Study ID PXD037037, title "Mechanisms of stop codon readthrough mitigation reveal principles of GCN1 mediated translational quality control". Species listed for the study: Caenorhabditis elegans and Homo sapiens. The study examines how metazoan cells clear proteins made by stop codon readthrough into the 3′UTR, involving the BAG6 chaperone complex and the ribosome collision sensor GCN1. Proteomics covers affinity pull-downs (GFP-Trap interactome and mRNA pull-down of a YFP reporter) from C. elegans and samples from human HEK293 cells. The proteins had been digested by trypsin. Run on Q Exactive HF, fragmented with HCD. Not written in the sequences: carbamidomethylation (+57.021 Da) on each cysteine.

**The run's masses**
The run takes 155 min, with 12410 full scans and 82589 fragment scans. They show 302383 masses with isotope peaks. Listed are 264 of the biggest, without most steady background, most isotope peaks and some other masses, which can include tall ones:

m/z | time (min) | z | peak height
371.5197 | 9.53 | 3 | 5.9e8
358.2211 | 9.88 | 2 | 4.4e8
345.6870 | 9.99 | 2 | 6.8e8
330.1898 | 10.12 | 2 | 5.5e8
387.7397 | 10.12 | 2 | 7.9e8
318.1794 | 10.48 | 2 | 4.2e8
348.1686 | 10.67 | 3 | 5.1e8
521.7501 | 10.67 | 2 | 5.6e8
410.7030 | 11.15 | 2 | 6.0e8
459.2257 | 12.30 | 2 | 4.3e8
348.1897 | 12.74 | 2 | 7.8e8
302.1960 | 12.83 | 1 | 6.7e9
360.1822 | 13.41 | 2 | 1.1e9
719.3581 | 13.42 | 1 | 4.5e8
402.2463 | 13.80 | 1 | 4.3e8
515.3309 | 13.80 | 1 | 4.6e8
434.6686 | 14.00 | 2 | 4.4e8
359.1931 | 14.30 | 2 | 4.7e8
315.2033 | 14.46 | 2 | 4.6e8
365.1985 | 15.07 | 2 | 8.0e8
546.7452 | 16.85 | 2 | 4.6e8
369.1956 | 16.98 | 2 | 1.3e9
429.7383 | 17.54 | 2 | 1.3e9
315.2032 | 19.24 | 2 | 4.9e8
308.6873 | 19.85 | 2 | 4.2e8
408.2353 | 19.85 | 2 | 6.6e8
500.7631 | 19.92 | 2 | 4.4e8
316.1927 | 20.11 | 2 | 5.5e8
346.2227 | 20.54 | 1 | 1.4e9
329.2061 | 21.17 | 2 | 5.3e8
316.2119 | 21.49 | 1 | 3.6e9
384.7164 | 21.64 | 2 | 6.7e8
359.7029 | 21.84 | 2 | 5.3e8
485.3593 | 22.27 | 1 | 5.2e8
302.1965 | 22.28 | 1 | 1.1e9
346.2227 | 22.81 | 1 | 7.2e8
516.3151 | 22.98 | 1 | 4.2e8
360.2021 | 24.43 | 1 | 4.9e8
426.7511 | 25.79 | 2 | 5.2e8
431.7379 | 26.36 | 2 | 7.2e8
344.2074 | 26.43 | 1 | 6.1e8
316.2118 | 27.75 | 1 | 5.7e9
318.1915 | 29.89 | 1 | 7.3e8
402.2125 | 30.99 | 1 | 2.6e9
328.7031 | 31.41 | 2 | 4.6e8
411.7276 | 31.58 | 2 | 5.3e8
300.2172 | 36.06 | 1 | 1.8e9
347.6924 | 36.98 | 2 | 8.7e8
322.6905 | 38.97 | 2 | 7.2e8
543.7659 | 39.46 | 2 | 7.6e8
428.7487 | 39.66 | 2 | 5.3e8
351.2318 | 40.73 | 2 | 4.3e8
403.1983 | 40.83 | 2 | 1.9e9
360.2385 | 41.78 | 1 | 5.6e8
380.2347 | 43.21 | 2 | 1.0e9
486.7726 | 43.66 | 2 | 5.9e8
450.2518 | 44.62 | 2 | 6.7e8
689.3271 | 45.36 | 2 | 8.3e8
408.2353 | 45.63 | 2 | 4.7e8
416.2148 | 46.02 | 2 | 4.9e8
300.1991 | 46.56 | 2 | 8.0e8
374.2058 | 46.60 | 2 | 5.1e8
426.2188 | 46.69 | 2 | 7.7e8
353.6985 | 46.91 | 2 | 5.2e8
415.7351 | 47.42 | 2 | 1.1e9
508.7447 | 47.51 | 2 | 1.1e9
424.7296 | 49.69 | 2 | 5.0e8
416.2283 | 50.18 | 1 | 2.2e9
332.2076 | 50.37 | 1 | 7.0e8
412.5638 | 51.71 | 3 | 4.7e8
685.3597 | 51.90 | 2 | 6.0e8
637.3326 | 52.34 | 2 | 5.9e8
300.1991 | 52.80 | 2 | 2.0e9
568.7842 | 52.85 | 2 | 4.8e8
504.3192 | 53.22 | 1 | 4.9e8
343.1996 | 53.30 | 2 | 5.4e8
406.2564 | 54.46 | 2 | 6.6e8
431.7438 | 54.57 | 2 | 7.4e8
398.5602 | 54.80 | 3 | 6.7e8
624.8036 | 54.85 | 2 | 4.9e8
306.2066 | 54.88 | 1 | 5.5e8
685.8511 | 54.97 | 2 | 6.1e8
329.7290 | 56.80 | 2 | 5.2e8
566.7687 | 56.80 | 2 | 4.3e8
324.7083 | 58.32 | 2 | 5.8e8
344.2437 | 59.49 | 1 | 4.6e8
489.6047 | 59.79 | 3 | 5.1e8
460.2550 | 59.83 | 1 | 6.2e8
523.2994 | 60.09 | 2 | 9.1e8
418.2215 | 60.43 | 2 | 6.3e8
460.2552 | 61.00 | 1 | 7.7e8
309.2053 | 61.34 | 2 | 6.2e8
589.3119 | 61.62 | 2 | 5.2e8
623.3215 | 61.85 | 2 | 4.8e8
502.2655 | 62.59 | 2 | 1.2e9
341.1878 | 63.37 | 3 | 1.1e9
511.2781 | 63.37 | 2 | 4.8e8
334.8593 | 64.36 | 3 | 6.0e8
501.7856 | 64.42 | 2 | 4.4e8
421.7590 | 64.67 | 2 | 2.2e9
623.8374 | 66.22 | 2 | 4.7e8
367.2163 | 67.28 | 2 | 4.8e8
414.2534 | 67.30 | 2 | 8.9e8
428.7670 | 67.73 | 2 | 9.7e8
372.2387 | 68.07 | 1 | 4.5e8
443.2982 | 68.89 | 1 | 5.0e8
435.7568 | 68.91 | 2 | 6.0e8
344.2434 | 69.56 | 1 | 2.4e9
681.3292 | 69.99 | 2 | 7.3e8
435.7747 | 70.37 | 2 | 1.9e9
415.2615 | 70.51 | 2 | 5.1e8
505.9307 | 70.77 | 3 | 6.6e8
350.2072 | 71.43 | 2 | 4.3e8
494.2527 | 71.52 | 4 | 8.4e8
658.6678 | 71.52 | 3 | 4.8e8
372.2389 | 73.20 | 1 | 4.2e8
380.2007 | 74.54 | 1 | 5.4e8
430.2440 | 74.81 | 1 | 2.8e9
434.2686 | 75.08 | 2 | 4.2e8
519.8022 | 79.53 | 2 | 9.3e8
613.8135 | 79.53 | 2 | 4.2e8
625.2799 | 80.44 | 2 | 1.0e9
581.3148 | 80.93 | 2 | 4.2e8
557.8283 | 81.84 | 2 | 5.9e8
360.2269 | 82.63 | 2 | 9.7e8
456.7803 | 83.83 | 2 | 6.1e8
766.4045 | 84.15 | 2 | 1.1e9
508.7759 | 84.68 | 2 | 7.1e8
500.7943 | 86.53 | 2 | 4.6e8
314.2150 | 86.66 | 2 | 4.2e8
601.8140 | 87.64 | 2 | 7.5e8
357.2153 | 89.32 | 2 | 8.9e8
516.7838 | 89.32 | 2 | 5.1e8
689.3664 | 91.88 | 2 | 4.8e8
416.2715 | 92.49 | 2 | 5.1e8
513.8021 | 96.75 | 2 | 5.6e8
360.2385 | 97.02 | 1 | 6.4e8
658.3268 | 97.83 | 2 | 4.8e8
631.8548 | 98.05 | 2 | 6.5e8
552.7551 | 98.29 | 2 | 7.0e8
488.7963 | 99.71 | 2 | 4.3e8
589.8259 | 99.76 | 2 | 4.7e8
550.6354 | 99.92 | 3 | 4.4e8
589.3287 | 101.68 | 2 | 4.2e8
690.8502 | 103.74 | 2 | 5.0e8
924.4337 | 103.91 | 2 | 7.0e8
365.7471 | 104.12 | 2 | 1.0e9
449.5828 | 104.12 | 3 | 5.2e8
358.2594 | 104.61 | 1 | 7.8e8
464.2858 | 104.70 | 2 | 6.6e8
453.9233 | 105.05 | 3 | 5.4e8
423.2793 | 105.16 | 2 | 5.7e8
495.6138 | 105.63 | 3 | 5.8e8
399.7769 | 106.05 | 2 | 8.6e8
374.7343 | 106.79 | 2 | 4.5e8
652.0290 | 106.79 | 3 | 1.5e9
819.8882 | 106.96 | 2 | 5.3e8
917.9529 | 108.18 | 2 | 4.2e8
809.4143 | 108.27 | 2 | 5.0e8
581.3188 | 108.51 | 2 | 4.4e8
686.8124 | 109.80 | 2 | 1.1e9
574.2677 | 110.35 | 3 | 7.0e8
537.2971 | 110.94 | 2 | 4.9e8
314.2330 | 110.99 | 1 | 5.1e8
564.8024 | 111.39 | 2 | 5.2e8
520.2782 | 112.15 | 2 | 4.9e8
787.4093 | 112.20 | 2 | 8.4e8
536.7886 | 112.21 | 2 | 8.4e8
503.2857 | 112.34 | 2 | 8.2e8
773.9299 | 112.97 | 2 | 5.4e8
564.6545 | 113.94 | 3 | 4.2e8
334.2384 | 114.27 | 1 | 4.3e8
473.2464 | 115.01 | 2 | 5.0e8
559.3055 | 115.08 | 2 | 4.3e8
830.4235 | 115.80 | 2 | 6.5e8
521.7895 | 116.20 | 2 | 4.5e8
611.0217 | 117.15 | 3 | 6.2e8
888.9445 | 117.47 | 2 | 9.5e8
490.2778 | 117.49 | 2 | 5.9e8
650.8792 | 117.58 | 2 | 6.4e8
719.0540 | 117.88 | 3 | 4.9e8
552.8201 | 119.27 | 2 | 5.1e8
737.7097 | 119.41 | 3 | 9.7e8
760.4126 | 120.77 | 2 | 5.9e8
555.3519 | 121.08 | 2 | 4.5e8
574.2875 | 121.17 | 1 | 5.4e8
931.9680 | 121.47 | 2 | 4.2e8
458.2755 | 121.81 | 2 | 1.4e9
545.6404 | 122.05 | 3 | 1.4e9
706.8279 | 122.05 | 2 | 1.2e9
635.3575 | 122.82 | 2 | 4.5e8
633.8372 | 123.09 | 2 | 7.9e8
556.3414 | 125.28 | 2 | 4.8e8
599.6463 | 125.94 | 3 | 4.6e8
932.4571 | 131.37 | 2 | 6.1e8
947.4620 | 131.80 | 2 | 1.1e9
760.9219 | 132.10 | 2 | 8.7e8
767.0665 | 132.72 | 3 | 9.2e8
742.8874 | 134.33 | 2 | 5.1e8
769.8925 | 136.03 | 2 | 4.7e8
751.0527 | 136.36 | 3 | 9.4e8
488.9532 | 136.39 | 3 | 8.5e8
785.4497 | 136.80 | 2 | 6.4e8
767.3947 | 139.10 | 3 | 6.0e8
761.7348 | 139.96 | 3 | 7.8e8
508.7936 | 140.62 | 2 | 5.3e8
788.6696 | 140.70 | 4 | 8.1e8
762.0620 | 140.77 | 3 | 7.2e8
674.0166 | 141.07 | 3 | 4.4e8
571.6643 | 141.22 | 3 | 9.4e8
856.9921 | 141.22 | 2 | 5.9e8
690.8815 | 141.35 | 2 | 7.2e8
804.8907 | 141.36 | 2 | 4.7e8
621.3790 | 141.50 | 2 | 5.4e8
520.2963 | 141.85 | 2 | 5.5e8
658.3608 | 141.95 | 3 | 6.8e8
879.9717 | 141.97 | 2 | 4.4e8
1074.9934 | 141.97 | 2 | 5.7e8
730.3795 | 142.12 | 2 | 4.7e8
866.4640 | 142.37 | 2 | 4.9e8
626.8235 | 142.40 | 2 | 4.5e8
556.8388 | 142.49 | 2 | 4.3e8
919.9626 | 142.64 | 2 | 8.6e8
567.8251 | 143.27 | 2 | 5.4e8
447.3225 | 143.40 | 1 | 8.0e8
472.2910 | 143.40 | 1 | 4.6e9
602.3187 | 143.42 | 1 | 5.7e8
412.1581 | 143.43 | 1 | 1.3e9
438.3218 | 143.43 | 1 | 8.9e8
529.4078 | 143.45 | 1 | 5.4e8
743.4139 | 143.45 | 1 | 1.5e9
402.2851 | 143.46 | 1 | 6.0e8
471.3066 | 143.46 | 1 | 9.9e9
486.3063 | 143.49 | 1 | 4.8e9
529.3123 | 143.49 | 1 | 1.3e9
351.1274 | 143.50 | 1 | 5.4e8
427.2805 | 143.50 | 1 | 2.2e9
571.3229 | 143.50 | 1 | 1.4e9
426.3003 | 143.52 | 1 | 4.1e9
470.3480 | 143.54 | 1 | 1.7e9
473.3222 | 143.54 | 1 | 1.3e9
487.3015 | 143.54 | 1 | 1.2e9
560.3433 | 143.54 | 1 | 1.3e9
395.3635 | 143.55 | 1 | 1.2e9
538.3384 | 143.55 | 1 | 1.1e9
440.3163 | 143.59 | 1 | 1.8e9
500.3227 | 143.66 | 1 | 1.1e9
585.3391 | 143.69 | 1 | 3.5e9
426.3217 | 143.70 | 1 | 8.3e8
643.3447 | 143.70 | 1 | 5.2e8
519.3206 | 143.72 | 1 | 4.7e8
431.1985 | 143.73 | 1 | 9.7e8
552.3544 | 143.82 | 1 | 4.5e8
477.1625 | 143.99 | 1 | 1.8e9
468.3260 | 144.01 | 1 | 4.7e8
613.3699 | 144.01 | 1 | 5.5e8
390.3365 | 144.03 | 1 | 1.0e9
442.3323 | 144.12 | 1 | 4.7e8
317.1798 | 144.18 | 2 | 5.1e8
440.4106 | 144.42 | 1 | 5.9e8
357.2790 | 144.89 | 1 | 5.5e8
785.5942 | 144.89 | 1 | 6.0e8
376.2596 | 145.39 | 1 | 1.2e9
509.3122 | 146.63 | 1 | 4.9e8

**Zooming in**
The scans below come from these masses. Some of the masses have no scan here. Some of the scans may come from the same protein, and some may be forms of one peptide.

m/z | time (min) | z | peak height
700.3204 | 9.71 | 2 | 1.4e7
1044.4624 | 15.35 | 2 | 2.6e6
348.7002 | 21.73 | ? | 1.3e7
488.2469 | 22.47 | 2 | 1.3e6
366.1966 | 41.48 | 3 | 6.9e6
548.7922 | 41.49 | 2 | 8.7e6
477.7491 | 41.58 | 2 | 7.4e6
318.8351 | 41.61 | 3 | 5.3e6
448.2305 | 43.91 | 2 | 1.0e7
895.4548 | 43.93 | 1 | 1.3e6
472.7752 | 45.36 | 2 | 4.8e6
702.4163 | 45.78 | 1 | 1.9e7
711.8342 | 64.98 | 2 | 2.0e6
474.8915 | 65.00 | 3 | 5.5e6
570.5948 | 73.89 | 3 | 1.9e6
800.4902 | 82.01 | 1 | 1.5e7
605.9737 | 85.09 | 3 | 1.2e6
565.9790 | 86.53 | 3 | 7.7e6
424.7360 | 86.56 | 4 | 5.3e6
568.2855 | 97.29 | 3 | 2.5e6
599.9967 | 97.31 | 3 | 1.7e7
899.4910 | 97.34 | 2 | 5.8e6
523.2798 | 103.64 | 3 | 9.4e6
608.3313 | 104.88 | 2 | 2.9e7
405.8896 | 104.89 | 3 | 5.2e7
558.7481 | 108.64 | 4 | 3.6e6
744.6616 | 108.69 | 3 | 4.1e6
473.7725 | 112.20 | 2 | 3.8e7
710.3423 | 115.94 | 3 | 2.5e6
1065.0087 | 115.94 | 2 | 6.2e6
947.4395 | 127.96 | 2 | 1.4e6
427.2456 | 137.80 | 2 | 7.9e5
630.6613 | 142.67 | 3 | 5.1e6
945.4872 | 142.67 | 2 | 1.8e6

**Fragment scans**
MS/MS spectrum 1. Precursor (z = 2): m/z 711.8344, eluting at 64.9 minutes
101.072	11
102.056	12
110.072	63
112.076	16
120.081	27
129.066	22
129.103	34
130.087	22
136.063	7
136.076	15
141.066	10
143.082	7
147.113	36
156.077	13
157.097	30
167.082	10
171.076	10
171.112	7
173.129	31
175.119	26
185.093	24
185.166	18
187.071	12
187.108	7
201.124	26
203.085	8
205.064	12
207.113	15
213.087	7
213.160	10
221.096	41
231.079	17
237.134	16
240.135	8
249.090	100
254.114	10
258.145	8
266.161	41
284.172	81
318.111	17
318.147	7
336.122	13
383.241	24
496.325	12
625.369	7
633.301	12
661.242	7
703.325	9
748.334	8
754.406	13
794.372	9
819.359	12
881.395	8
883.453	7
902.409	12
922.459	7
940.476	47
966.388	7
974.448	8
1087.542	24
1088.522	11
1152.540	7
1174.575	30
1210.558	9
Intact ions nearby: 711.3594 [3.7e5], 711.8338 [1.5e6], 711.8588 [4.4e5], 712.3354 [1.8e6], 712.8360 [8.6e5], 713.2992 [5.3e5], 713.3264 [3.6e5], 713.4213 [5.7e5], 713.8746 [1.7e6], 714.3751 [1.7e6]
Interpreted peaks: 147.113: y_1 | 284.172: y_2 | 383.241: y_3 | 496.325: y_4 | 625.369: y_5 | 754.406: y_6 | 883.453: y_7 | 940.476: y_8 | 1087.542: y_9 | 1174.575: y_10 | 249.090: b_2 | 336.122: b_3 | 129.103: y_1-H2O | 130.087: y_1-NH3 | 266.161: y_2-H2O | 922.459: y_8-H2O | 185.093: b_2-CH4SO | 231.079: b_2-H2O | 318.111: b_3-H2O | 221.096: a_2 | 703.325: parent-NH3++ | 185.166: int(LV-CO) | 187.071: int(GE) | 213.160: int(LV) | 237.134: int(VH) | 102.056: imm E | 110.072: imm H | 120.081: imm F
Candidate: M(ox)TSFGEEELVHK
Assignment confidence: very high, 99%
Runners-up: none found

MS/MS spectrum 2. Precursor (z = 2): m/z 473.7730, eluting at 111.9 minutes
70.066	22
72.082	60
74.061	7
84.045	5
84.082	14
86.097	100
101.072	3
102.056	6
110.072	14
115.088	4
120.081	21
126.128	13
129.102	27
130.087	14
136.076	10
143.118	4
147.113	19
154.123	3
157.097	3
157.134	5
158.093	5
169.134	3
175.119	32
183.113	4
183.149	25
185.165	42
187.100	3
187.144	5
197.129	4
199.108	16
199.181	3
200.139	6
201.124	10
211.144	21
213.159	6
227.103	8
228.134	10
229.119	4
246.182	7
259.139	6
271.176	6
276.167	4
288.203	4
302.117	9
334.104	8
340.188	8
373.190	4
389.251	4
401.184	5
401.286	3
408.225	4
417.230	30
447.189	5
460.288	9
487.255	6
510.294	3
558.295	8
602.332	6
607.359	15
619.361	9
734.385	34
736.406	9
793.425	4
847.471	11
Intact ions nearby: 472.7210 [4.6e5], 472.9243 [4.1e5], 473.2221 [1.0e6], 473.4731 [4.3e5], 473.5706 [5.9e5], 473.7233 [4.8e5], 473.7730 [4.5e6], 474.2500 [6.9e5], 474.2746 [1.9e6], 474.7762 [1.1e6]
Interpreted peaks: 175.119: y_1 | 288.203: y_2 | 401.286: y_3 | 619.361: y_4 | 734.385: y_5 | 847.471: y_6 | 213.159: b_2 | 158.093: y_1-NH3 | 271.176: y_2-NH3 | 602.332: y_4-NH3 | 185.165: a_2 | 201.124: int(ID-CO) | 229.119: int(ID) | 334.104: int(DW(diox)) | 447.189: int(IDW(diox)) | 72.082: imm V | 86.097: imm L/I
Candidate: VIDW(diox)IIR
Assignment confidence: low, 60%
Runners-up: VLDW(diox)ILR (very low, 30%)

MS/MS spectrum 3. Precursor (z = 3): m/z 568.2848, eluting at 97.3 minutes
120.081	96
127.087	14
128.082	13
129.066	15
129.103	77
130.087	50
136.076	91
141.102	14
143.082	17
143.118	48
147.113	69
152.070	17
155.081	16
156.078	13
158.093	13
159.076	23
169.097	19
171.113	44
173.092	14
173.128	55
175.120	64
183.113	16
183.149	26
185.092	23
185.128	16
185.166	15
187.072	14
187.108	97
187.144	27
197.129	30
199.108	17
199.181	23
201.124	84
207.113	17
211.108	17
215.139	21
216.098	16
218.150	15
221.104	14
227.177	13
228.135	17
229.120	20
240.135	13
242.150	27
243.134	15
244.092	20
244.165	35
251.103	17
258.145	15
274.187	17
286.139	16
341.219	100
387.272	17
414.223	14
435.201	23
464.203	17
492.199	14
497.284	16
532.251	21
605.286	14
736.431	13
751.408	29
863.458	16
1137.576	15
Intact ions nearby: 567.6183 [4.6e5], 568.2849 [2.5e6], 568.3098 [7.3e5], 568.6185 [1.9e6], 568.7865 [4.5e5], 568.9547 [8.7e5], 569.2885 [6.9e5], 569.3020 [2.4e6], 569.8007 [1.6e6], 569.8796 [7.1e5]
Interpreted peaks: 175.120: y_1 | 274.187: y_2 | 387.272: y_3 | 751.408: y_7 | 1137.576: y_11 | 158.093: y_1-NH3 | 187.108: a_2 | 136.076: imm Y
Candidate: DVDVHSGLEGGSYLVR
Assignment confidence: high, 90%
Runners-up: none found

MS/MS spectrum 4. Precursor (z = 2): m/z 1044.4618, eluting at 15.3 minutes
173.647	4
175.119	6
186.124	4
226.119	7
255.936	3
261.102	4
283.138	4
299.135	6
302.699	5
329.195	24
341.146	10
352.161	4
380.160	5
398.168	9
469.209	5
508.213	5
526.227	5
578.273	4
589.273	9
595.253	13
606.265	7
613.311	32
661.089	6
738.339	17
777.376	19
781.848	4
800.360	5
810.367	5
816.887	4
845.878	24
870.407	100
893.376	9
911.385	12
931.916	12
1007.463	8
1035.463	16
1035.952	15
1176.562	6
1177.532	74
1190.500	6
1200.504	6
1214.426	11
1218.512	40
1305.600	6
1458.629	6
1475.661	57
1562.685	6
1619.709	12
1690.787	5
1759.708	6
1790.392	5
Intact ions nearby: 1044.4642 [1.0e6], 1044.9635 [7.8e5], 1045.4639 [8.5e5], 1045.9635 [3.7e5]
Interpreted peaks: 175.119: y_1 | 329.195: y_3 | 613.311: y_6 | 870.407: y_9 | 1007.463: y_10 | 1177.532: y_12 | 589.273: y_12++ | 1305.600: y_13 | 1475.661: y_15 | 738.339: y_15++ | 1562.685: y_16 | 781.848: y_16++ | 1619.709: y_17 | 810.367: y_17++ | 845.878: y_18++ | 931.916: y_20++ | 226.119: b_3 | 283.138: b_4 | 398.168: b_5 | 469.209: b_6 | 526.227: b_7 | 911.385: b_11 | 1218.512: b_14 | 1759.708: b_20 | 1458.629: y_15-NH3 | 380.160: b_5-H2O | 508.213: b_7-H2O | 595.253: b_8-H2O | 893.376: b_11-H2O | 1200.504: b_14-H2O | 1035.463: parent-H2O++ | 1035.952: parent-NH3++ | 299.135: int(P(ox)GQ) | 341.146: int(PAGD) | 606.265: int(P(ox)GQP(ox)GH)
Candidate: GPAGDAGSP(ox)GQP(ox)GHP(ox)GSP(ox)GNPGR
Assignment confidence: moderate, 70%
Runners-up: something unlisted (very low, 30%)

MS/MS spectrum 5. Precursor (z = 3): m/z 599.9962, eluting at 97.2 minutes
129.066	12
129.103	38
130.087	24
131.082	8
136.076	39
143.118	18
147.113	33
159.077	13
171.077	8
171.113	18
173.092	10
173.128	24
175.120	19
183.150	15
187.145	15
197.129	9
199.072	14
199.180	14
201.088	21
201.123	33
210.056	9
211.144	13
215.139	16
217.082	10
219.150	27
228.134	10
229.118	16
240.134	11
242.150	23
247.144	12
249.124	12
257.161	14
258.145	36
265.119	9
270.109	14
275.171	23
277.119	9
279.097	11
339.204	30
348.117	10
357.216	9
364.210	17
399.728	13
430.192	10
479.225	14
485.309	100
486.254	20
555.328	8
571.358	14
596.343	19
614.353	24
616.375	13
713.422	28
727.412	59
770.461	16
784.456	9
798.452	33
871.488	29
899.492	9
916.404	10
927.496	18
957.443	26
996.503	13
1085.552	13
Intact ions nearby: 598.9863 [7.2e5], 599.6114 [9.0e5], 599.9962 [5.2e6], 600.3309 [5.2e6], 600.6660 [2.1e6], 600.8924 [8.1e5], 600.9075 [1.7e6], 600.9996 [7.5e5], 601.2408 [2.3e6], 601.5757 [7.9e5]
Interpreted peaks: 147.113: y_1 | 275.171: y_2 | 485.309: y_4 | 614.353: y_5 | 713.422: y_6 | 357.216: y_6++ | 784.456: y_7 | 871.488: y_8 | 727.412: b_6 | 364.210: b_6++ | 798.452: b_7 | 399.728: b_7++ | 927.496: b_8 | 1085.552: b_10 | 129.103: y_1-H2O | 130.087: y_1-NH3 | 257.161: y_2-H2O | 258.145: y_2-NH3 | 596.343: y_5-H2O | 996.503: b_9-H2O | 899.492: parent++ | 131.082: int(SA-CO) | 143.118: int(AV-CO) | 159.077: int(SA) | 171.113: int(AV) | 173.092: int(AE-CO) | 183.150: int(PL-CO) | 187.145: int(IT-CO) | 197.129: int(IT-H2O) | 199.072: int(ES-H2O) | 201.088: int(AE) | 201.123: int(VE-CO) | 211.144: int(PL) | 215.139: int(IT) | 217.082: int(ES) | 229.118: int(VE) | 242.150: int(LQ) | 339.204: int(PLQ)
Candidate: DRITLQAESAVEPLQK
Assignment confidence: very high, 99%
Runners-up: none found

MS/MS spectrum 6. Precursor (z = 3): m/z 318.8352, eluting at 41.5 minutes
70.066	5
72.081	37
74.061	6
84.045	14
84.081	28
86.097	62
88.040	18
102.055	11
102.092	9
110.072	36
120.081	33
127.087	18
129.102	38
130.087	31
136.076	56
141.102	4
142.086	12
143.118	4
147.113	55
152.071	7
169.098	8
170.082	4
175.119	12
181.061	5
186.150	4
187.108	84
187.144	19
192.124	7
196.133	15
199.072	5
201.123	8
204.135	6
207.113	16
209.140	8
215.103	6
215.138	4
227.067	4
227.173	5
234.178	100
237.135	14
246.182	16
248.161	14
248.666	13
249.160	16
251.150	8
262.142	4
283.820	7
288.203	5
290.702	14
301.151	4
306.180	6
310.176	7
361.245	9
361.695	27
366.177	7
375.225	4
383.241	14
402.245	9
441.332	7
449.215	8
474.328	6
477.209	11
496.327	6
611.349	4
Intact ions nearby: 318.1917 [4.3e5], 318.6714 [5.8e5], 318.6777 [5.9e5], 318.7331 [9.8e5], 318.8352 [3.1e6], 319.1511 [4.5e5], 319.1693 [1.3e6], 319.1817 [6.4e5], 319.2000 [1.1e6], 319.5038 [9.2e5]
Interpreted peaks: 147.113: y_1 | 74.061: y_1++ | 246.182: y_2 | 383.241: y_3 | 192.124: y_3++ | 496.327: y_4 | 248.666: y_4++ | 611.349: y_5 | 306.180: y_5++ | 215.103: b_2 | 129.102: y_1-H2O | 130.087: y_1-NH3 | 361.695: y_6-H2O++ | 88.040: a_1 | 187.108: a_2 | 209.140: int(HV-CO) | 237.135: int(HV) | 251.150: int(LH) | 366.177: int(DLH) | 72.081: imm V | 84.045: imm E-H2O | 84.081: imm K-NH3 | 86.097: imm L/I | 102.055: imm E | 110.072: imm H
Candidate: DVEDLHVK
Assignment confidence: very high, 99%
Runners-up: none found

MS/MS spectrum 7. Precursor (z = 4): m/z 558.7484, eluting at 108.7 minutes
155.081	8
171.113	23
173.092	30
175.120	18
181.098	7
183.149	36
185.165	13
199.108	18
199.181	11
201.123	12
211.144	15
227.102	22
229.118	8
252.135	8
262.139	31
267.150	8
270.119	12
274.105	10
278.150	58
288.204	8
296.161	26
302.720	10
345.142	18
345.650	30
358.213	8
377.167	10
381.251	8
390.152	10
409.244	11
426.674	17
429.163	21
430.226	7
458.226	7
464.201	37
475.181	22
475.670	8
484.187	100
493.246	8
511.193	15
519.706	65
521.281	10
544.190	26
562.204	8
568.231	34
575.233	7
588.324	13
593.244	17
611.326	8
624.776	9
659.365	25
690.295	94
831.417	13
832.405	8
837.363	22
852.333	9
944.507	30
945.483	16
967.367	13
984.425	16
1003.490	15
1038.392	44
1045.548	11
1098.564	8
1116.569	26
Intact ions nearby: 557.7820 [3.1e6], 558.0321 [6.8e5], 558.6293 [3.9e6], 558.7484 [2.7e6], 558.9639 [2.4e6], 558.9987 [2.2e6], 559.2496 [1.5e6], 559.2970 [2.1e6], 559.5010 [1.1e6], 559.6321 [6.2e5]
Interpreted peaks: 262.139: y_2 | 377.167: y_3 | 464.201: y_4 | 593.244: y_5 | 690.295: y_6 | 345.650: y_6++ | 837.363: y_7 | 984.425: y_8 | 390.152: b_3 | 852.333: b_8 | 426.674: b_8++ | 967.367: b_9 | 484.187: b_9++ | 1038.392: b_10 | 519.706: b_10++ | 568.231: b_11++ | 624.776: b_12++ | 575.233: y_5-H2O | 429.163: b_4-H2O | 475.181: b_9-H2O++ | 475.670: b_9-NH3++ | 511.193: b_10-NH3++ | 183.149: int(PI-CO) | 199.108: int(PE-CO) | 211.144: int(PI) | 227.102: int(PE) | 358.213: int(PIF) | 544.190: int(PESDD)
Candidate: DHHGFSGNDAPIFFPESDDK
Assignment confidence: very high, 99%
Runners-up: none found

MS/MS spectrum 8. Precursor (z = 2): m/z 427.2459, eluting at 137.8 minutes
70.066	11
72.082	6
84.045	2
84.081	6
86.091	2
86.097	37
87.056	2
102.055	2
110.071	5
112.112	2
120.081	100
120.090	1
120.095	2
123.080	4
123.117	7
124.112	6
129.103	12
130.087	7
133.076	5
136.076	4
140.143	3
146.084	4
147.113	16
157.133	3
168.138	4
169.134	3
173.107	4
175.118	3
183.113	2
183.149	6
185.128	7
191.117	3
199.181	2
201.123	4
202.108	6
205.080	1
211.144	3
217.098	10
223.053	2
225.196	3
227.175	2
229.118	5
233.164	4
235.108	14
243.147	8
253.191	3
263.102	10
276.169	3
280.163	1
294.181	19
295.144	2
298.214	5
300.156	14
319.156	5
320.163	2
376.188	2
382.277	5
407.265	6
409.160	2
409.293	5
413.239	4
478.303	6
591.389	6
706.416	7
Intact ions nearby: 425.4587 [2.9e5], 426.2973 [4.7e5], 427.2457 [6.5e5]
Interpreted peaks: 147.113: y_1 | 294.181: y_2 | 407.265: y_3 | 478.303: y_4 | 591.389: y_5 | 706.416: y_6 | 263.102: b_2 | 376.188: b_3 | 129.103: y_1-H2O | 130.087: y_1-NH3 | 276.169: y_2-H2O | 235.108: a_2 | 157.133: int(LA-CO) | 185.128: int(LA) | 201.123: int(DL-CO) | 229.118: int(DL) | 298.214: int(LAL) | 300.156: int(DLA) | 413.239: int(DLAL) | 84.081: imm K-NH3 | 86.097: imm L/I | 120.081: imm F
Candidate: FDLALFK
Assignment confidence: very high, 99%
Runners-up: none found

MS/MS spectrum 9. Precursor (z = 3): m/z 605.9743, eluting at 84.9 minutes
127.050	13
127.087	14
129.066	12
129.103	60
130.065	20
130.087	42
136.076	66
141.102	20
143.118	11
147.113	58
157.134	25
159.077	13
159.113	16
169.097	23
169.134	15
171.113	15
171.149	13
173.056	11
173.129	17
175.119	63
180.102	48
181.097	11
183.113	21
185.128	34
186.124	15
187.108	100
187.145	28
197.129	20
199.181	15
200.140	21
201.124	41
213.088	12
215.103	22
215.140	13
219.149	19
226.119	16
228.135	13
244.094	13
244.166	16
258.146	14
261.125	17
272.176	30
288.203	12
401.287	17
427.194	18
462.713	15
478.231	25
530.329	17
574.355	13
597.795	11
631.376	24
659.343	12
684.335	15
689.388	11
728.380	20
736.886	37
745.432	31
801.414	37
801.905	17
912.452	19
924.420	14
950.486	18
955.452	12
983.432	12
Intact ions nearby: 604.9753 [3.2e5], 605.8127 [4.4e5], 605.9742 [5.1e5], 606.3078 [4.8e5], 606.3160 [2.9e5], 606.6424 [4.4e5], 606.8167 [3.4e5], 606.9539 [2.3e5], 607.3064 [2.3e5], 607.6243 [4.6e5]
Interpreted peaks: 175.119: y_1 | 288.203: y_2 | 401.287: y_3 | 530.329: y_4 | 631.376: y_5 | 736.886: y_12++ | 801.414: y_13++ | 215.103: b_2 | 427.194: b_7++ | 924.420: b_8 | 462.713: b_8++ | 659.343: y_11-H2O++ | 187.108: a_2
Candidate: DVEHRDTAFNTELLR
Assignment confidence: very high, 99%
Runners-up: none found

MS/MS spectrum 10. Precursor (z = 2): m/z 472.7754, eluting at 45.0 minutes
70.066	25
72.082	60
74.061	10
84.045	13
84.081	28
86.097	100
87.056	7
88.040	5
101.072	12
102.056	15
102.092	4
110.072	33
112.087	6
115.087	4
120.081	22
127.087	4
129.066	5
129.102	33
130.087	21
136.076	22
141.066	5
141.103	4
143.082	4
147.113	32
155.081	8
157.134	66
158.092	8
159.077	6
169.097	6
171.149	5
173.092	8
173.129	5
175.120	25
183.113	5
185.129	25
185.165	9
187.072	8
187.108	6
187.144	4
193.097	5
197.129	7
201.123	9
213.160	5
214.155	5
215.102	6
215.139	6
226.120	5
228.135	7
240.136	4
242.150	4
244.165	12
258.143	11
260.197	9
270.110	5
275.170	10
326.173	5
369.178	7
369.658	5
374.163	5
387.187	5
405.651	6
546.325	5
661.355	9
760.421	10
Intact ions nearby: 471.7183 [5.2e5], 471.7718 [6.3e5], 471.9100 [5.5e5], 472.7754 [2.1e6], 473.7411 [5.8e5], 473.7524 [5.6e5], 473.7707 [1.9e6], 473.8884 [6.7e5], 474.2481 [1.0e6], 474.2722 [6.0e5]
Interpreted peaks: 147.113: y_1 | 275.170: y_2 | 546.325: y_5 | 661.355: y_6 | 760.421: y_7 | 185.129: b_2 | 129.102: y_1-H2O | 130.087: y_1-NH3 | 258.143: y_2-NH3 | 157.134: a_2 | 155.081: int(AT-H2O) | 159.077: int(DA-CO) | 173.092: int(AT) | 173.129: int(TV-CO) | 183.113: int(TV-H2O) | 185.165: int(IV-CO) | 187.072: int(DA) | 187.108: int(VD-CO) | 201.123: int(TV) | 213.160: int(IV) | 215.102: int(VD) | 228.135: int(VQ) | 387.187: int(VDAT) | 72.082: imm V | 74.061: imm T | 84.045: imm Q-NH3 | 84.081: imm K-NH3 | 86.097: imm L/I | 88.040: imm D | 101.072: imm Q
Candidate: AIVDATVQK
Assignment confidence: very high, 99%
Runners-up: none found

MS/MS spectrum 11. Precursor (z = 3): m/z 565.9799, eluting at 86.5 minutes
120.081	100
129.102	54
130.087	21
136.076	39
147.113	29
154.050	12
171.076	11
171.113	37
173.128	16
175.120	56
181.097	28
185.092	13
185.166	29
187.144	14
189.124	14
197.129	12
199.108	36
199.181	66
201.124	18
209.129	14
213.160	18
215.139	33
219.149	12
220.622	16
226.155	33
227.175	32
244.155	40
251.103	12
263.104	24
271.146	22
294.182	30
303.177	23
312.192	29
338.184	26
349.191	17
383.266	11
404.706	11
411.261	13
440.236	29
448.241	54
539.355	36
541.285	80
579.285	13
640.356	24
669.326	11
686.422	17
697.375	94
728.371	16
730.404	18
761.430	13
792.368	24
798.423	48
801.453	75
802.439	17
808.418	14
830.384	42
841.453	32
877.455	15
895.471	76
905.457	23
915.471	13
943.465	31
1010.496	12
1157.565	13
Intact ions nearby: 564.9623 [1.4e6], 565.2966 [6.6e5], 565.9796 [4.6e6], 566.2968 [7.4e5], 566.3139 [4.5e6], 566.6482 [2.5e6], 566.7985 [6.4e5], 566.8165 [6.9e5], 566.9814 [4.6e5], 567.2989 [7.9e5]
Interpreted peaks: 175.120: y_1 | 303.177: y_2 | 440.236: y_3 | 220.622: y_3++ | 541.285: y_4 | 271.146: y_4++ | 640.356: y_5 | 697.375: y_6 | 349.191: y_6++ | 798.423: y_7 | 895.471: y_8 | 448.241: y_8++ | 1010.496: y_9 | 1157.565: y_10 | 579.285: y_10++ | 226.155: b_2 | 539.355: b_5 | 686.422: b_6 | 801.453: b_7 | 877.455: y_8-H2O | 209.129: b_2-NH3 | 171.113: int(PT-CO) | 173.128: int(VT-CO) | 181.097: int(PT-H2O) | 185.166: int(LV-CO) | 187.144: int(TL-CO) | 197.129: int(TL-H2O) | 199.108: int(PT) | 201.124: int(VT) | 213.160: int(LV) | 215.139: int(TL) | 263.104: int(FD) | 294.182: int(PTL-H2O) | 312.192: int(PTL) | 338.184: int(VTH) | 411.261: int(PTLV) | 120.081: imm F
Candidate: KPTLVFDPTGVTHQR
Assignment confidence: very high, 99%
Runners-up: none found

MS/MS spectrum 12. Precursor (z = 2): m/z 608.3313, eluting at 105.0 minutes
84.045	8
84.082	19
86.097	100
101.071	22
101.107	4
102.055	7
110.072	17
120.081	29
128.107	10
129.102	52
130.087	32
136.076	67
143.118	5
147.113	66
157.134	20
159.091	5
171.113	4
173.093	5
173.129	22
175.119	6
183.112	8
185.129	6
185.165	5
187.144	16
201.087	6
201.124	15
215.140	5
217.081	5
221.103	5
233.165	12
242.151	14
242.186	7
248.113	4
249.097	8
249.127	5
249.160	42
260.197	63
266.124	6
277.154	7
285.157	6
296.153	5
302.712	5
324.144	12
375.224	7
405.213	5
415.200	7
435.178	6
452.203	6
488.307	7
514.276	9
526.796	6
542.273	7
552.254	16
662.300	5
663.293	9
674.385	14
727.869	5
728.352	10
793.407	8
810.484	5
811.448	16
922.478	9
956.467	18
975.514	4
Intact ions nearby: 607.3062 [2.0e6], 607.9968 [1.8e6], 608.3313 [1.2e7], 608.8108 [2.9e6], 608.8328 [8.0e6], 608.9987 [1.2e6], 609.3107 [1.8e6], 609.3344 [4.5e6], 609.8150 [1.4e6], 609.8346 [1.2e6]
Interpreted peaks: 147.113: y_1 | 260.197: y_2 | 375.224: y_3 | 488.307: y_4 | 674.385: y_5 | 811.448: y_6 | 526.796: y_8++ | 277.154: b_2 | 405.213: b_3 | 542.273: b_4 | 728.352: b_5 | 956.467: b_7 | 129.102: y_1-H2O | 130.087: y_1-NH3 | 242.186: y_2-H2O | 922.478: y_7-NH3 | 249.160: a_2 | 514.276: a_4 | 242.151: int(LQ) | 266.124: int(QH) | 296.153: int(HW-CO) | 324.144: int(HW) | 415.200: int(WLD) | 452.203: int(QHW) | 552.254: int(HWLD) | 84.045: imm Q-NH3 | 84.082: imm K-NH3 | 86.097: imm L/I | 101.071: imm Q | 101.107: imm K | 110.072: imm H | 136.076: imm Y | 159.091: imm W
Candidate: YLQHWLDLK
Assignment confidence: very high, 99%
Runners-up: none found

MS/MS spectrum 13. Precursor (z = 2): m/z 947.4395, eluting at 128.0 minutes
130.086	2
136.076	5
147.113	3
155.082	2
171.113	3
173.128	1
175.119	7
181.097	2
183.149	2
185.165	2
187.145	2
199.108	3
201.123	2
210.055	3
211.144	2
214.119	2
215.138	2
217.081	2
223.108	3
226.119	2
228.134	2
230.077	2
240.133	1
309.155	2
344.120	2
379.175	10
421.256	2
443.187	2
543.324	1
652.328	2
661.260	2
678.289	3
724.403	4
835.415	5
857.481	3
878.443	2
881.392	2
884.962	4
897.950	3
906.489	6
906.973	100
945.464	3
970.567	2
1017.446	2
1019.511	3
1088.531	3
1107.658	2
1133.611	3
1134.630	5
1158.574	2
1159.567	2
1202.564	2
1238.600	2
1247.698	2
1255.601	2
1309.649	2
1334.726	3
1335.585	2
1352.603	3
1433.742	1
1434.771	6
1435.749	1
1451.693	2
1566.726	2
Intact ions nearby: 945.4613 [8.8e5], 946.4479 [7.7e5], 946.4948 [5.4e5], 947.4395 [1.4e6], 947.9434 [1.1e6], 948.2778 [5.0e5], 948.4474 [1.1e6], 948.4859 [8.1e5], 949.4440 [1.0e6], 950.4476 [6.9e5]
Interpreted peaks: 175.119: y_1 | 421.256: y_3 | 835.415: y_7 | 1019.511: y_9 | 1352.603: y_11 | 1451.693: y_12 | 1566.726: y_13 | 214.119: b_2 | 443.187: b_4 | 1335.585: y_11-NH3
Candidate: VNNDVW(diox)DALGNQDFVR
Assignment confidence: low, 40%
Runners-up: something unlisted (low, 60%)

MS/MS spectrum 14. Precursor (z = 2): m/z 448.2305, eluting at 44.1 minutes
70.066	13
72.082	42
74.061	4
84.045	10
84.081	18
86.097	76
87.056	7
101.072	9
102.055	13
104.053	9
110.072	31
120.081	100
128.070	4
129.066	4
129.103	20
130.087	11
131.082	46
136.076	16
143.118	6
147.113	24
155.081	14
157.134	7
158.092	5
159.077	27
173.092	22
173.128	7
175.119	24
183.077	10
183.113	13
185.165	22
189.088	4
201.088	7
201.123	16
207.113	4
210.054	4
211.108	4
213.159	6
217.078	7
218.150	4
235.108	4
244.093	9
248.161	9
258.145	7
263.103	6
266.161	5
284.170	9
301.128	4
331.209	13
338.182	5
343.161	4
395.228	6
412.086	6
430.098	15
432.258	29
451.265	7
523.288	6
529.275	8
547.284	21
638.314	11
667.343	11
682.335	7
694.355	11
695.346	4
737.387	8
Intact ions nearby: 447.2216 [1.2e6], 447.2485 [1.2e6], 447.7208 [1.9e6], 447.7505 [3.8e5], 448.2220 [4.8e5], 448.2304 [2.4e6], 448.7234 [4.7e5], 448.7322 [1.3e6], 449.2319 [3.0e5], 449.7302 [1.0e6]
Interpreted peaks: 147.113: y_1 | 248.161: y_2 | 395.228: y_3 | 523.288: y_4 | 638.314: y_5 | 737.387: y_6 | 159.077: b_2 | 258.145: b_3 | 129.103: y_1-H2O | 130.087: y_1-NH3 | 131.082: a_2 | 343.161: int(VDQ) | 72.082: imm V | 74.061: imm T | 84.045: imm Q-NH3 | 84.081: imm K-NH3 | 101.072: imm Q | 120.081: imm F
Candidate: SAVDQFTK
Assignment confidence: very high, 99%
Runners-up: none found

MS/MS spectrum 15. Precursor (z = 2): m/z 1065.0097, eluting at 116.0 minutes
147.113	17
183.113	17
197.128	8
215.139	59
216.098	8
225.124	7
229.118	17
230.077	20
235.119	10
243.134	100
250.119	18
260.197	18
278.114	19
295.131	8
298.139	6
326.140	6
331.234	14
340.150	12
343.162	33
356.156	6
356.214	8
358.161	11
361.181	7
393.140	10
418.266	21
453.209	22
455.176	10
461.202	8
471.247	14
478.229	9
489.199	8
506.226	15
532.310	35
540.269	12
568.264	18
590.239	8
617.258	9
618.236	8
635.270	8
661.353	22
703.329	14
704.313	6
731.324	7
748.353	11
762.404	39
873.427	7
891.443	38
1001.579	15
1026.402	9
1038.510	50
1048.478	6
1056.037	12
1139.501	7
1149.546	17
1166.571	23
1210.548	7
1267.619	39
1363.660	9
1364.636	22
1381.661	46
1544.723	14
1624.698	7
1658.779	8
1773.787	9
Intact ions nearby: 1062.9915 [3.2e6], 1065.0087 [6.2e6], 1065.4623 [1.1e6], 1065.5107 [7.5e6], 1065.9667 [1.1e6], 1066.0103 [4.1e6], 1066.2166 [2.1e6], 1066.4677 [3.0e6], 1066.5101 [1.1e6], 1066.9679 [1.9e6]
Interpreted peaks: 147.113: y_1 | 260.197: y_2 | 331.234: y_3 | 418.266: y_4 | 532.310: y_5 | 661.353: y_6 | 762.404: y_7 | 891.443: y_8 | 1038.510: y_9 | 1166.571: y_10 | 1267.619: y_11 | 1381.661: y_12 | 1544.723: y_13 | 1658.779: y_14 | 1773.787: y_15 | 243.134: b_2 | 356.214: b_3 | 471.247: b_4 | 748.353: b_6 | 873.427: y_8-H2O | 1149.546: y_10-NH3 | 1363.660: y_12-H2O | 1364.636: y_12-NH3 | 225.124: b_2-H2O | 568.264: b_5-NH3 | 731.324: b_6-NH3 | 215.139: a_2 | 216.098: int(NT) | 229.118: int(LD) | 230.077: int(DN) | 250.119: int(NY-CO) | 278.114: int(NY) | 340.150: int(ELD-H2O) | 343.162: int(LDN) | 358.161: int(ELD) | 393.140: int(DNY) | 506.226: int(LDNY)
Candidate: LELDNYNTQFETENSALK
Assignment confidence: very high, 99%
Runners-up: none found

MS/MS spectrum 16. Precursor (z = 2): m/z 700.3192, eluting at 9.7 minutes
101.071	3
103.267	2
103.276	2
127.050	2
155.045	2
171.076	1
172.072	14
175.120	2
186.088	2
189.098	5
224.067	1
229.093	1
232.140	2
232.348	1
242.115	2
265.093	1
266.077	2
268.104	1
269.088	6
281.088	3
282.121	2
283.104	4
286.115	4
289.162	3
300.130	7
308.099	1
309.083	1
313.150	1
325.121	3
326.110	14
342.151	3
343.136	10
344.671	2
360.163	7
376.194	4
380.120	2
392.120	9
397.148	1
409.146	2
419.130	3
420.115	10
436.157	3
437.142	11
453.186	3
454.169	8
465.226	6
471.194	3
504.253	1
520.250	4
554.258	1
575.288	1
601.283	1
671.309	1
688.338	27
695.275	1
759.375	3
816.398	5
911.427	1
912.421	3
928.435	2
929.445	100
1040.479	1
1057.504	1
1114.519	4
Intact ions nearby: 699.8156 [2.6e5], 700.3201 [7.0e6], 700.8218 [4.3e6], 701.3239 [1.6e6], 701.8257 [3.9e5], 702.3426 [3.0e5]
Interpreted peaks: 175.120: y_1 | 232.140: y_2 | 289.162: y_3 | 376.194: y_4 | 504.253: y_5 | 575.288: y_6 | 688.338: y_7 | 344.671: y_7++ | 759.375: y_8 | 816.398: y_9 | 929.445: y_10 | 465.226: y_10++ | 1057.504: y_11 | 1114.519: y_12 | 172.072: b_2 | 286.115: b_3 | 343.136: b_4 | 471.194: b_5 | 671.309: y_7-NH3 | 911.427: y_10-H2O | 912.421: y_10-NH3 | 1040.479: y_11-NH3 | 520.250: y_11-H2O++ | 155.045: b_2-NH3 | 268.104: b_3-H2O | 269.088: b_3-NH3 | 326.110: b_4-NH3 | 453.186: b_5-H2O | 454.169: b_5-NH3 | 695.275: b_8-NH3 | 171.076: int(P(ox)G) | 186.088: int(GQ) | 229.093: int(NN) | 242.115: int(QP(ox)) | 300.130: int(NGQ) | 313.150: int(P(ox)AQ) | 554.258: int(P(ox)GAP(ox)AQ) | 101.071: imm Q
Candidate: GNNGQP(ox)GAP(ox)AQSGGR
Assignment confidence: high, 90%
Runners-up: none found

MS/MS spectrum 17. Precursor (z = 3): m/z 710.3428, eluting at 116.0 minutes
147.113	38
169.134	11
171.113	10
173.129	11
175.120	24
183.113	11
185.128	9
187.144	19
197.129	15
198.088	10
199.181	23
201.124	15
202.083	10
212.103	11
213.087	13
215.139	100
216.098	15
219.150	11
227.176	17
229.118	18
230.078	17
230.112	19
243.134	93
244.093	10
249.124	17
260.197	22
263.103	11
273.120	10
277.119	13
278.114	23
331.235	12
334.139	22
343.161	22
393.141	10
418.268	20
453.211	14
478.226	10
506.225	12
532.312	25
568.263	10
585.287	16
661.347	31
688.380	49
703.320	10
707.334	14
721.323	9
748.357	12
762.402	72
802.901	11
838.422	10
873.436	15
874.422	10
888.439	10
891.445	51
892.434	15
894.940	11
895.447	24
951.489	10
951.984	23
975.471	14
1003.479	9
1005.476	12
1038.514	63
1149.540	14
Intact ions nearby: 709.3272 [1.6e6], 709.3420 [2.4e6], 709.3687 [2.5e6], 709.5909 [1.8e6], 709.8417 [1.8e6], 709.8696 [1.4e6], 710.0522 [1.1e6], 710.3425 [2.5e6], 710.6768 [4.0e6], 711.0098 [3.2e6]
The same neutral mass as scan 15, at another charge and at about the same time. Recurring here: that scan's y_2, y_3, y_4, y_5, y_6, y_7, y_8 and y_9.
Interpreted peaks: 147.113: y_1 | 260.197: y_2 | 331.235: y_3 | 418.268: y_4 | 532.312: y_5 | 661.347: y_6 | 762.402: y_7 | 891.445: y_8 | 1038.514: y_9 | 243.134: b_2 | 585.287: b_5 | 748.357: b_6 | 201.124: y_4-NH3++ | 873.436: y_8-H2O | 874.422: y_8-NH3 | 1149.540: y_10-NH3 | 568.263: b_5-NH3 | 215.139: a_2 | 185.128: int(AL) | 198.088: int(NT-H2O) | 202.083: int(NS) | 212.103: int(TQ-H2O) | 216.098: int(NT) | 229.118: int(LD) | 230.078: int(DN) | 230.112: int(TQ) | 244.093: int(EN) | 249.124: int(FE-CO) | 273.120: int(NSA) | 277.119: int(FE) | 278.114: int(NY) | 343.161: int(LDN) | 393.141: int(DNY) | 506.225: int(LDNY)
Candidate: LELDNYNTQFETENSALK
Assignment confidence: very high, 99%
Runners-up: none found

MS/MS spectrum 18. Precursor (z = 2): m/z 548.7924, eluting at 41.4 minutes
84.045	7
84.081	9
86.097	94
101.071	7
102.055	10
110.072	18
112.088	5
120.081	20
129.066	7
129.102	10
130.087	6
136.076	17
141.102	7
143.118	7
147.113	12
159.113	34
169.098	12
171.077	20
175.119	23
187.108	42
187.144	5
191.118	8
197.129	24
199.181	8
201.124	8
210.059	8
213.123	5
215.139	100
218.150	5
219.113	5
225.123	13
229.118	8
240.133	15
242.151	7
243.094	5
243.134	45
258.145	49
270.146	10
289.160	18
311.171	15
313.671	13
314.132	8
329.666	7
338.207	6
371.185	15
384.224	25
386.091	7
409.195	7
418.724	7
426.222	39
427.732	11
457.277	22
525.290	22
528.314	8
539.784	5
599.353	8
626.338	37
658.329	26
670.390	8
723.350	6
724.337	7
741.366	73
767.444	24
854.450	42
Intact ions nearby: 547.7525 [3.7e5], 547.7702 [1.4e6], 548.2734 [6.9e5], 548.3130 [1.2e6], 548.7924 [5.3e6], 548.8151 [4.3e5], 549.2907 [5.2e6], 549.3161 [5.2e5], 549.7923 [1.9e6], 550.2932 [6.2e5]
Interpreted peaks: 175.119: y_1 | 289.160: y_2 | 426.222: y_3 | 525.290: y_4 | 626.338: y_5 | 313.671: y_5++ | 741.366: y_6 | 371.185: y_6++ | 854.450: y_7 | 427.732: y_7++ | 243.134: b_2 | 409.195: y_3-NH3 | 723.350: y_6-H2O | 724.337: y_6-NH3 | 418.724: y_7-H2O++ | 225.123: b_2-H2O | 338.207: b_3-H2O | 102.055: a_1 | 215.139: a_2 | 539.784: parent-H2O++ | 201.124: int(TV) | 229.118: int(ID) | 84.045: imm E-H2O | 86.097: imm L/I | 110.072: imm H | 112.088: imm R-NH3
Candidate: ELIDTVHNR
Assignment confidence: very high, 99%
Runners-up: none found

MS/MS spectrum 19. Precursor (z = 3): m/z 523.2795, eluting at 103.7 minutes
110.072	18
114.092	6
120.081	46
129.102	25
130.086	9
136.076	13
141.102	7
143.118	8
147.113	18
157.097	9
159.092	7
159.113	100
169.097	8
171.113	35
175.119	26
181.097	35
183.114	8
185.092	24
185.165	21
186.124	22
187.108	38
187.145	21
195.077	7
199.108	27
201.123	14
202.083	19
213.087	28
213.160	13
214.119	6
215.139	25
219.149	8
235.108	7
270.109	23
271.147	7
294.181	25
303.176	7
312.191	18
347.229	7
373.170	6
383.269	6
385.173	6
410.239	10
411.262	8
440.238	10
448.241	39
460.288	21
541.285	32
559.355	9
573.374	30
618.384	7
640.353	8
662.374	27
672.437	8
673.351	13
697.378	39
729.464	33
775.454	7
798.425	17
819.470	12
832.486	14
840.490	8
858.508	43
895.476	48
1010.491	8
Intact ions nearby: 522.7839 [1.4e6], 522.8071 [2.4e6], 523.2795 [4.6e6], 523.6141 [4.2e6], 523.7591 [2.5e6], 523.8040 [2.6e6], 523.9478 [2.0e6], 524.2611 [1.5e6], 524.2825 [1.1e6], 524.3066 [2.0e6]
Compared with scan 11, the neutral mass is about 128.10 Da lighter. Shared peaks include scan 11's y_4, y_4++, y_5, y_6, y_7, y_8, y_8++ and y_9. Moved by the same mass: that scan's b_5 to 411.262 (b_4 here), b_7 to 673.351 (b_6 here).
Interpreted peaks: 175.119: y_1 | 303.176: y_2 | 440.238: y_3 | 541.285: y_4 | 271.147: y_4++ | 640.353: y_5 | 697.378: y_6 | 798.425: y_7 | 895.476: y_8 | 448.241: y_8++ | 1010.491: y_9 | 199.108: b_2 | 312.191: b_3 | 411.262: b_4 | 673.351: b_6 | 181.097: b_2-H2O | 294.181: b_3-H2O | 171.113: a_2 | 383.269: a_4 | 110.072: imm H | 120.081: imm F
Candidate: PTLVFDPTGVTHQR
Assignment confidence: very high, 99%
Runners-up: none found

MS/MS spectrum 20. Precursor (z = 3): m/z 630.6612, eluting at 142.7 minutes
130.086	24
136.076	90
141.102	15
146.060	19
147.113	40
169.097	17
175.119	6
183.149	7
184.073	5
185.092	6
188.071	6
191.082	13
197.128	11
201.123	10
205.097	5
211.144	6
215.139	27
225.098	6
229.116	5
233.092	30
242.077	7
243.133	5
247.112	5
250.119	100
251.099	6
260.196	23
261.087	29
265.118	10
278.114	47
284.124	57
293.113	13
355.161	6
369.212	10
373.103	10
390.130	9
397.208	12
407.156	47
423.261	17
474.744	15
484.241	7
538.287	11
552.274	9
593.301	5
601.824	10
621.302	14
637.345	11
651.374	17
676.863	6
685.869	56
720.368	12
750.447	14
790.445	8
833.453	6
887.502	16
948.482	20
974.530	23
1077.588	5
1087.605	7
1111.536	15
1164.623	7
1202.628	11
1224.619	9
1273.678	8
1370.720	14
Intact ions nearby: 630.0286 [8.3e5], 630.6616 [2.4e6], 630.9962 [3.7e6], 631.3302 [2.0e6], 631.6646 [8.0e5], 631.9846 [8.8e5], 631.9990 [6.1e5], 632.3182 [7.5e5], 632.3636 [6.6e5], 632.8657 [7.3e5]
Interpreted peaks: 147.113: y_1 | 260.196: y_2 | 423.261: y_3 | 538.287: y_4 | 651.374: y_5 | 750.447: y_6 | 887.502: y_7 | 974.530: y_8 | 1087.605: y_9 | 1202.628: y_10 | 601.824: y_10++ | 1273.678: y_11 | 637.345: y_11++ | 1370.720: y_12 | 685.869: y_12++ | 278.114: b_2 | 407.156: b_3 | 130.086: y_1-NH3 | 676.863: y_12-H2O++ | 261.087: b_2-NH3 | 390.130: b_3-NH3 | 250.119: a_2 | 141.102: int(PA-CO) | 169.097: int(PA) | 183.149: int(IP-CO) | 201.123: int(LS) | 211.144: int(IP) | 215.139: int(EI-CO) | 225.098: int(SH) | 229.116: int(DL) | 243.133: int(EI) | 265.118: int(YE-CO) | 284.124: int(PAD) | 293.113: int(YE) | 397.208: int(IPAD) | 484.241: int(PADLS) | 621.302: int(PADLSH) | 136.076: imm Y
Candidate: NYEIPADLSHVLDYLK
Assignment confidence: very high, 99%
Runners-up: none found

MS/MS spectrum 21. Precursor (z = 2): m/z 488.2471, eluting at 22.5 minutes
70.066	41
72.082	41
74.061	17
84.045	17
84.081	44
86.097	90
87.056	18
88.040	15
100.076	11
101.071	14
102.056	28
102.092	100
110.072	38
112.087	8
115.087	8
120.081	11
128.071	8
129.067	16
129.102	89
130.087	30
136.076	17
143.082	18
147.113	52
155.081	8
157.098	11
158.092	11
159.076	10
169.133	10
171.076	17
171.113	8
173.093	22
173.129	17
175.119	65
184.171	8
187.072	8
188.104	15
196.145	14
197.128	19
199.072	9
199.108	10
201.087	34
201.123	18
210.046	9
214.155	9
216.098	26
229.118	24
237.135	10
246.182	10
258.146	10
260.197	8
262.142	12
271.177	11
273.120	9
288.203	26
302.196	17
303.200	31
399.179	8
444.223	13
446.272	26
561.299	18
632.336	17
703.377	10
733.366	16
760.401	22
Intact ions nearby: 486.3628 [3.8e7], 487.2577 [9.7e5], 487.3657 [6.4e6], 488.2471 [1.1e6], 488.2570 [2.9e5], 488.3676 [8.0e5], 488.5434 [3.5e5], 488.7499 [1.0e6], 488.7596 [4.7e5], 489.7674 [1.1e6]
Interpreted peaks: 175.119: y_1 | 288.203: y_2 | 446.272: y_4 | 561.299: y_5 | 632.336: y_6 | 703.377: y_7 | 760.401: y_8 | 216.098: b_2 | 273.120: b_3 | 158.092: y_1-NH3 | 271.177: y_2-NH3 | 199.072: b_2-NH3 | 87.056: a_1 | 188.104: a_2 | 74.061: imm T | 86.097: imm L/I | 112.087: imm R-NH3
Candidate: NTGAAN(deam)ASLR
Assignment confidence: very high, 99%
Runners-up: none found

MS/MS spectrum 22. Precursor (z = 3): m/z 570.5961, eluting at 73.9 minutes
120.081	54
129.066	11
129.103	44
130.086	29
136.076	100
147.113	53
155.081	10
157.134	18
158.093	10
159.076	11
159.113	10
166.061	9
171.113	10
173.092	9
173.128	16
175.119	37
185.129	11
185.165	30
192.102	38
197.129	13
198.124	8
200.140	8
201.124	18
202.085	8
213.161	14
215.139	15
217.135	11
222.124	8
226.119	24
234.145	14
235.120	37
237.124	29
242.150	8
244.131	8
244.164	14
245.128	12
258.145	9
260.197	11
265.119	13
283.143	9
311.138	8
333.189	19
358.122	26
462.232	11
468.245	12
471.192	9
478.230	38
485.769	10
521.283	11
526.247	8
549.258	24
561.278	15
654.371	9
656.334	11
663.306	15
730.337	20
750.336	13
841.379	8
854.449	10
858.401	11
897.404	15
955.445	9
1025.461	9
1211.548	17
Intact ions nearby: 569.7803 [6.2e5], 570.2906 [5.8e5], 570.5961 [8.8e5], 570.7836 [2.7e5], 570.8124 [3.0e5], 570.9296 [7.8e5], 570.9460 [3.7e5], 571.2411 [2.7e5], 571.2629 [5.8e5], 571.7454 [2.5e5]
Interpreted peaks: 175.119: y_1 | 333.189: y_3 | 462.232: y_4 | 549.258: y_5 | 663.306: y_6 | 750.336: y_7 | 897.404: y_8 | 1025.461: y_9 | 1211.548: y_10 | 265.119: b_2 | 158.093: y_1-NH3 | 245.128: y_2-NH3 | 237.124: a_2 | 120.081: imm F | 136.076: imm Y
Candidate: YTPHWQFSNSEASR
Assignment confidence: very high, 99%
Runners-up: none found

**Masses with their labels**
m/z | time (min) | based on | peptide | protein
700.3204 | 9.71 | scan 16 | GNNGQP(ox)GAP(ox)AQSGGR | col-143
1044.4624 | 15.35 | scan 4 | GPAGDAGSP(ox)GQP(ox)GHP(ox)GSP(ox)GNPGR (uncertain) | col-143, if the peptide is right
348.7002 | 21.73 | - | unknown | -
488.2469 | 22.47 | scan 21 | NTGAAN(deam)ASLR | pck-2
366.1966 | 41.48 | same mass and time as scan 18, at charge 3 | ELIDTVHNR | atgp-1
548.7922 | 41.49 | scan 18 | ELIDTVHNR | atgp-1
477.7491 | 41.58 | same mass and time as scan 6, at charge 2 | DVEDLHVK | atgp-1
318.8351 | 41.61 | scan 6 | DVEDLHVK | atgp-1
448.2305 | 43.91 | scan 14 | SAVDQFTK | DeHydrogenases, Short chain (Q8MXS8)
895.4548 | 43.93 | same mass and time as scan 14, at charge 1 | SAVDQFTK | DeHydrogenases, Short chain (Q8MXS8)
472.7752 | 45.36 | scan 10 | AIVDATVQK | a variant or close relative of DeHydrogenases, Short chain (Q8MXS8)
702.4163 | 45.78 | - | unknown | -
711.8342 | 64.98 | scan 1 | M(ox)TSFGEEELVHK | C18B12.4
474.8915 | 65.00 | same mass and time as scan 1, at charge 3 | M(ox)TSFGEEELVHK | C18B12.4
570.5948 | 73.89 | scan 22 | YTPHWQFSNSEASR | atgp-1
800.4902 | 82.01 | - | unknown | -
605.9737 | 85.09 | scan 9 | DVEHRDTAFNTELLR | exl-1
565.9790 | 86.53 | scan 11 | KPTLVFDPTGVTHQR | Cytochrome c oxidase subunit 4 (P90860)
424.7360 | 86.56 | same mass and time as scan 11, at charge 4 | KPTLVFDPTGVTHQR | Cytochrome c oxidase subunit 4 (P90860)
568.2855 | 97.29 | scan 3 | DVDVHSGLEGGSYLVR | C18B12.4
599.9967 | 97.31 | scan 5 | DRITLQAESAVEPLQK | B0416.5
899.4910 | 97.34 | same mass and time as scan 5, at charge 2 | DRITLQAESAVEPLQK | B0416.5
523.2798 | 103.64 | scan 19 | PTLVFDPTGVTHQR | Cytochrome c oxidase subunit 4 (P90860)
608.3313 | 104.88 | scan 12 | YLQHWLDLK | pck-2
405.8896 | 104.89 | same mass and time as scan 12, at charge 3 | YLQHWLDLK | pck-2
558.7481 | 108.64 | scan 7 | DHHGFSGNDAPIFFPESDDK | atgp-1
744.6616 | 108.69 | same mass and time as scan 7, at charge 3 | DHHGFSGNDAPIFFPESDDK | atgp-1
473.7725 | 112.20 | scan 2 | VIDW(diox)IIR (I or L uncertain) | pck-2
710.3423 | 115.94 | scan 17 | LELDNYNTQFETENSALK | atgp-1
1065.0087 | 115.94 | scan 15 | LELDNYNTQFETENSALK | atgp-1
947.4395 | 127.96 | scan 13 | VNNDVW(diox)DALGNQDFVR (only a guess) | pck-2, if the peptide is right
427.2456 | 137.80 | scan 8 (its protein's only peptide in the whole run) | FDLALFK | abts-2 (rests on one peptide)
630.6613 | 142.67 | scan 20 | NYEIPADLSHVLDYLK | exl-1
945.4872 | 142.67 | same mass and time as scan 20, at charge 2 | NYEIPADLSHVLDYLK | exl-1

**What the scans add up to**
- Scans 1 and 3: 2 peptides of RING-type domain-containing protein (C18B12.4, Q9XX98). These scans cover residues 34-45 and 381-396 of its 456 residues.
- Scans 2, 12 and 21: 3 peptides of Phosphoenolpyruvate carboxykinase [GTP] (pck-2, O02286). These scans cover residues 13-22, 525-533 and 567-573 of its 654 residues. Scan 13 may belong here too.
- Scans 6, 7, 15, 17, 18 and 22: 5 peptides of alpha-glucosidase (atgp-1, Q9XVU3). These scans cover residues 178-186, 332-339, 386-399 and 457-494 of its 613 residues.
- Scans 9 and 20: 2 peptides of Chloride intracellular channel exl-1 (exl-1, O45405). These scans cover residues 118-132 and 173-188 of its 238 residues.
- Scans 10 and 14: 2 peptides of DeHydrogenases, Short chain (CELE_Y47G6A.22, Q8MXS8) or of its close relatives.
- Scans 11 and 19: 2 peptides of Cytochrome c oxidase subunit 4 (CELE_F36A2.7, P90860). These scans cover residues 132-146 of its 167 residues.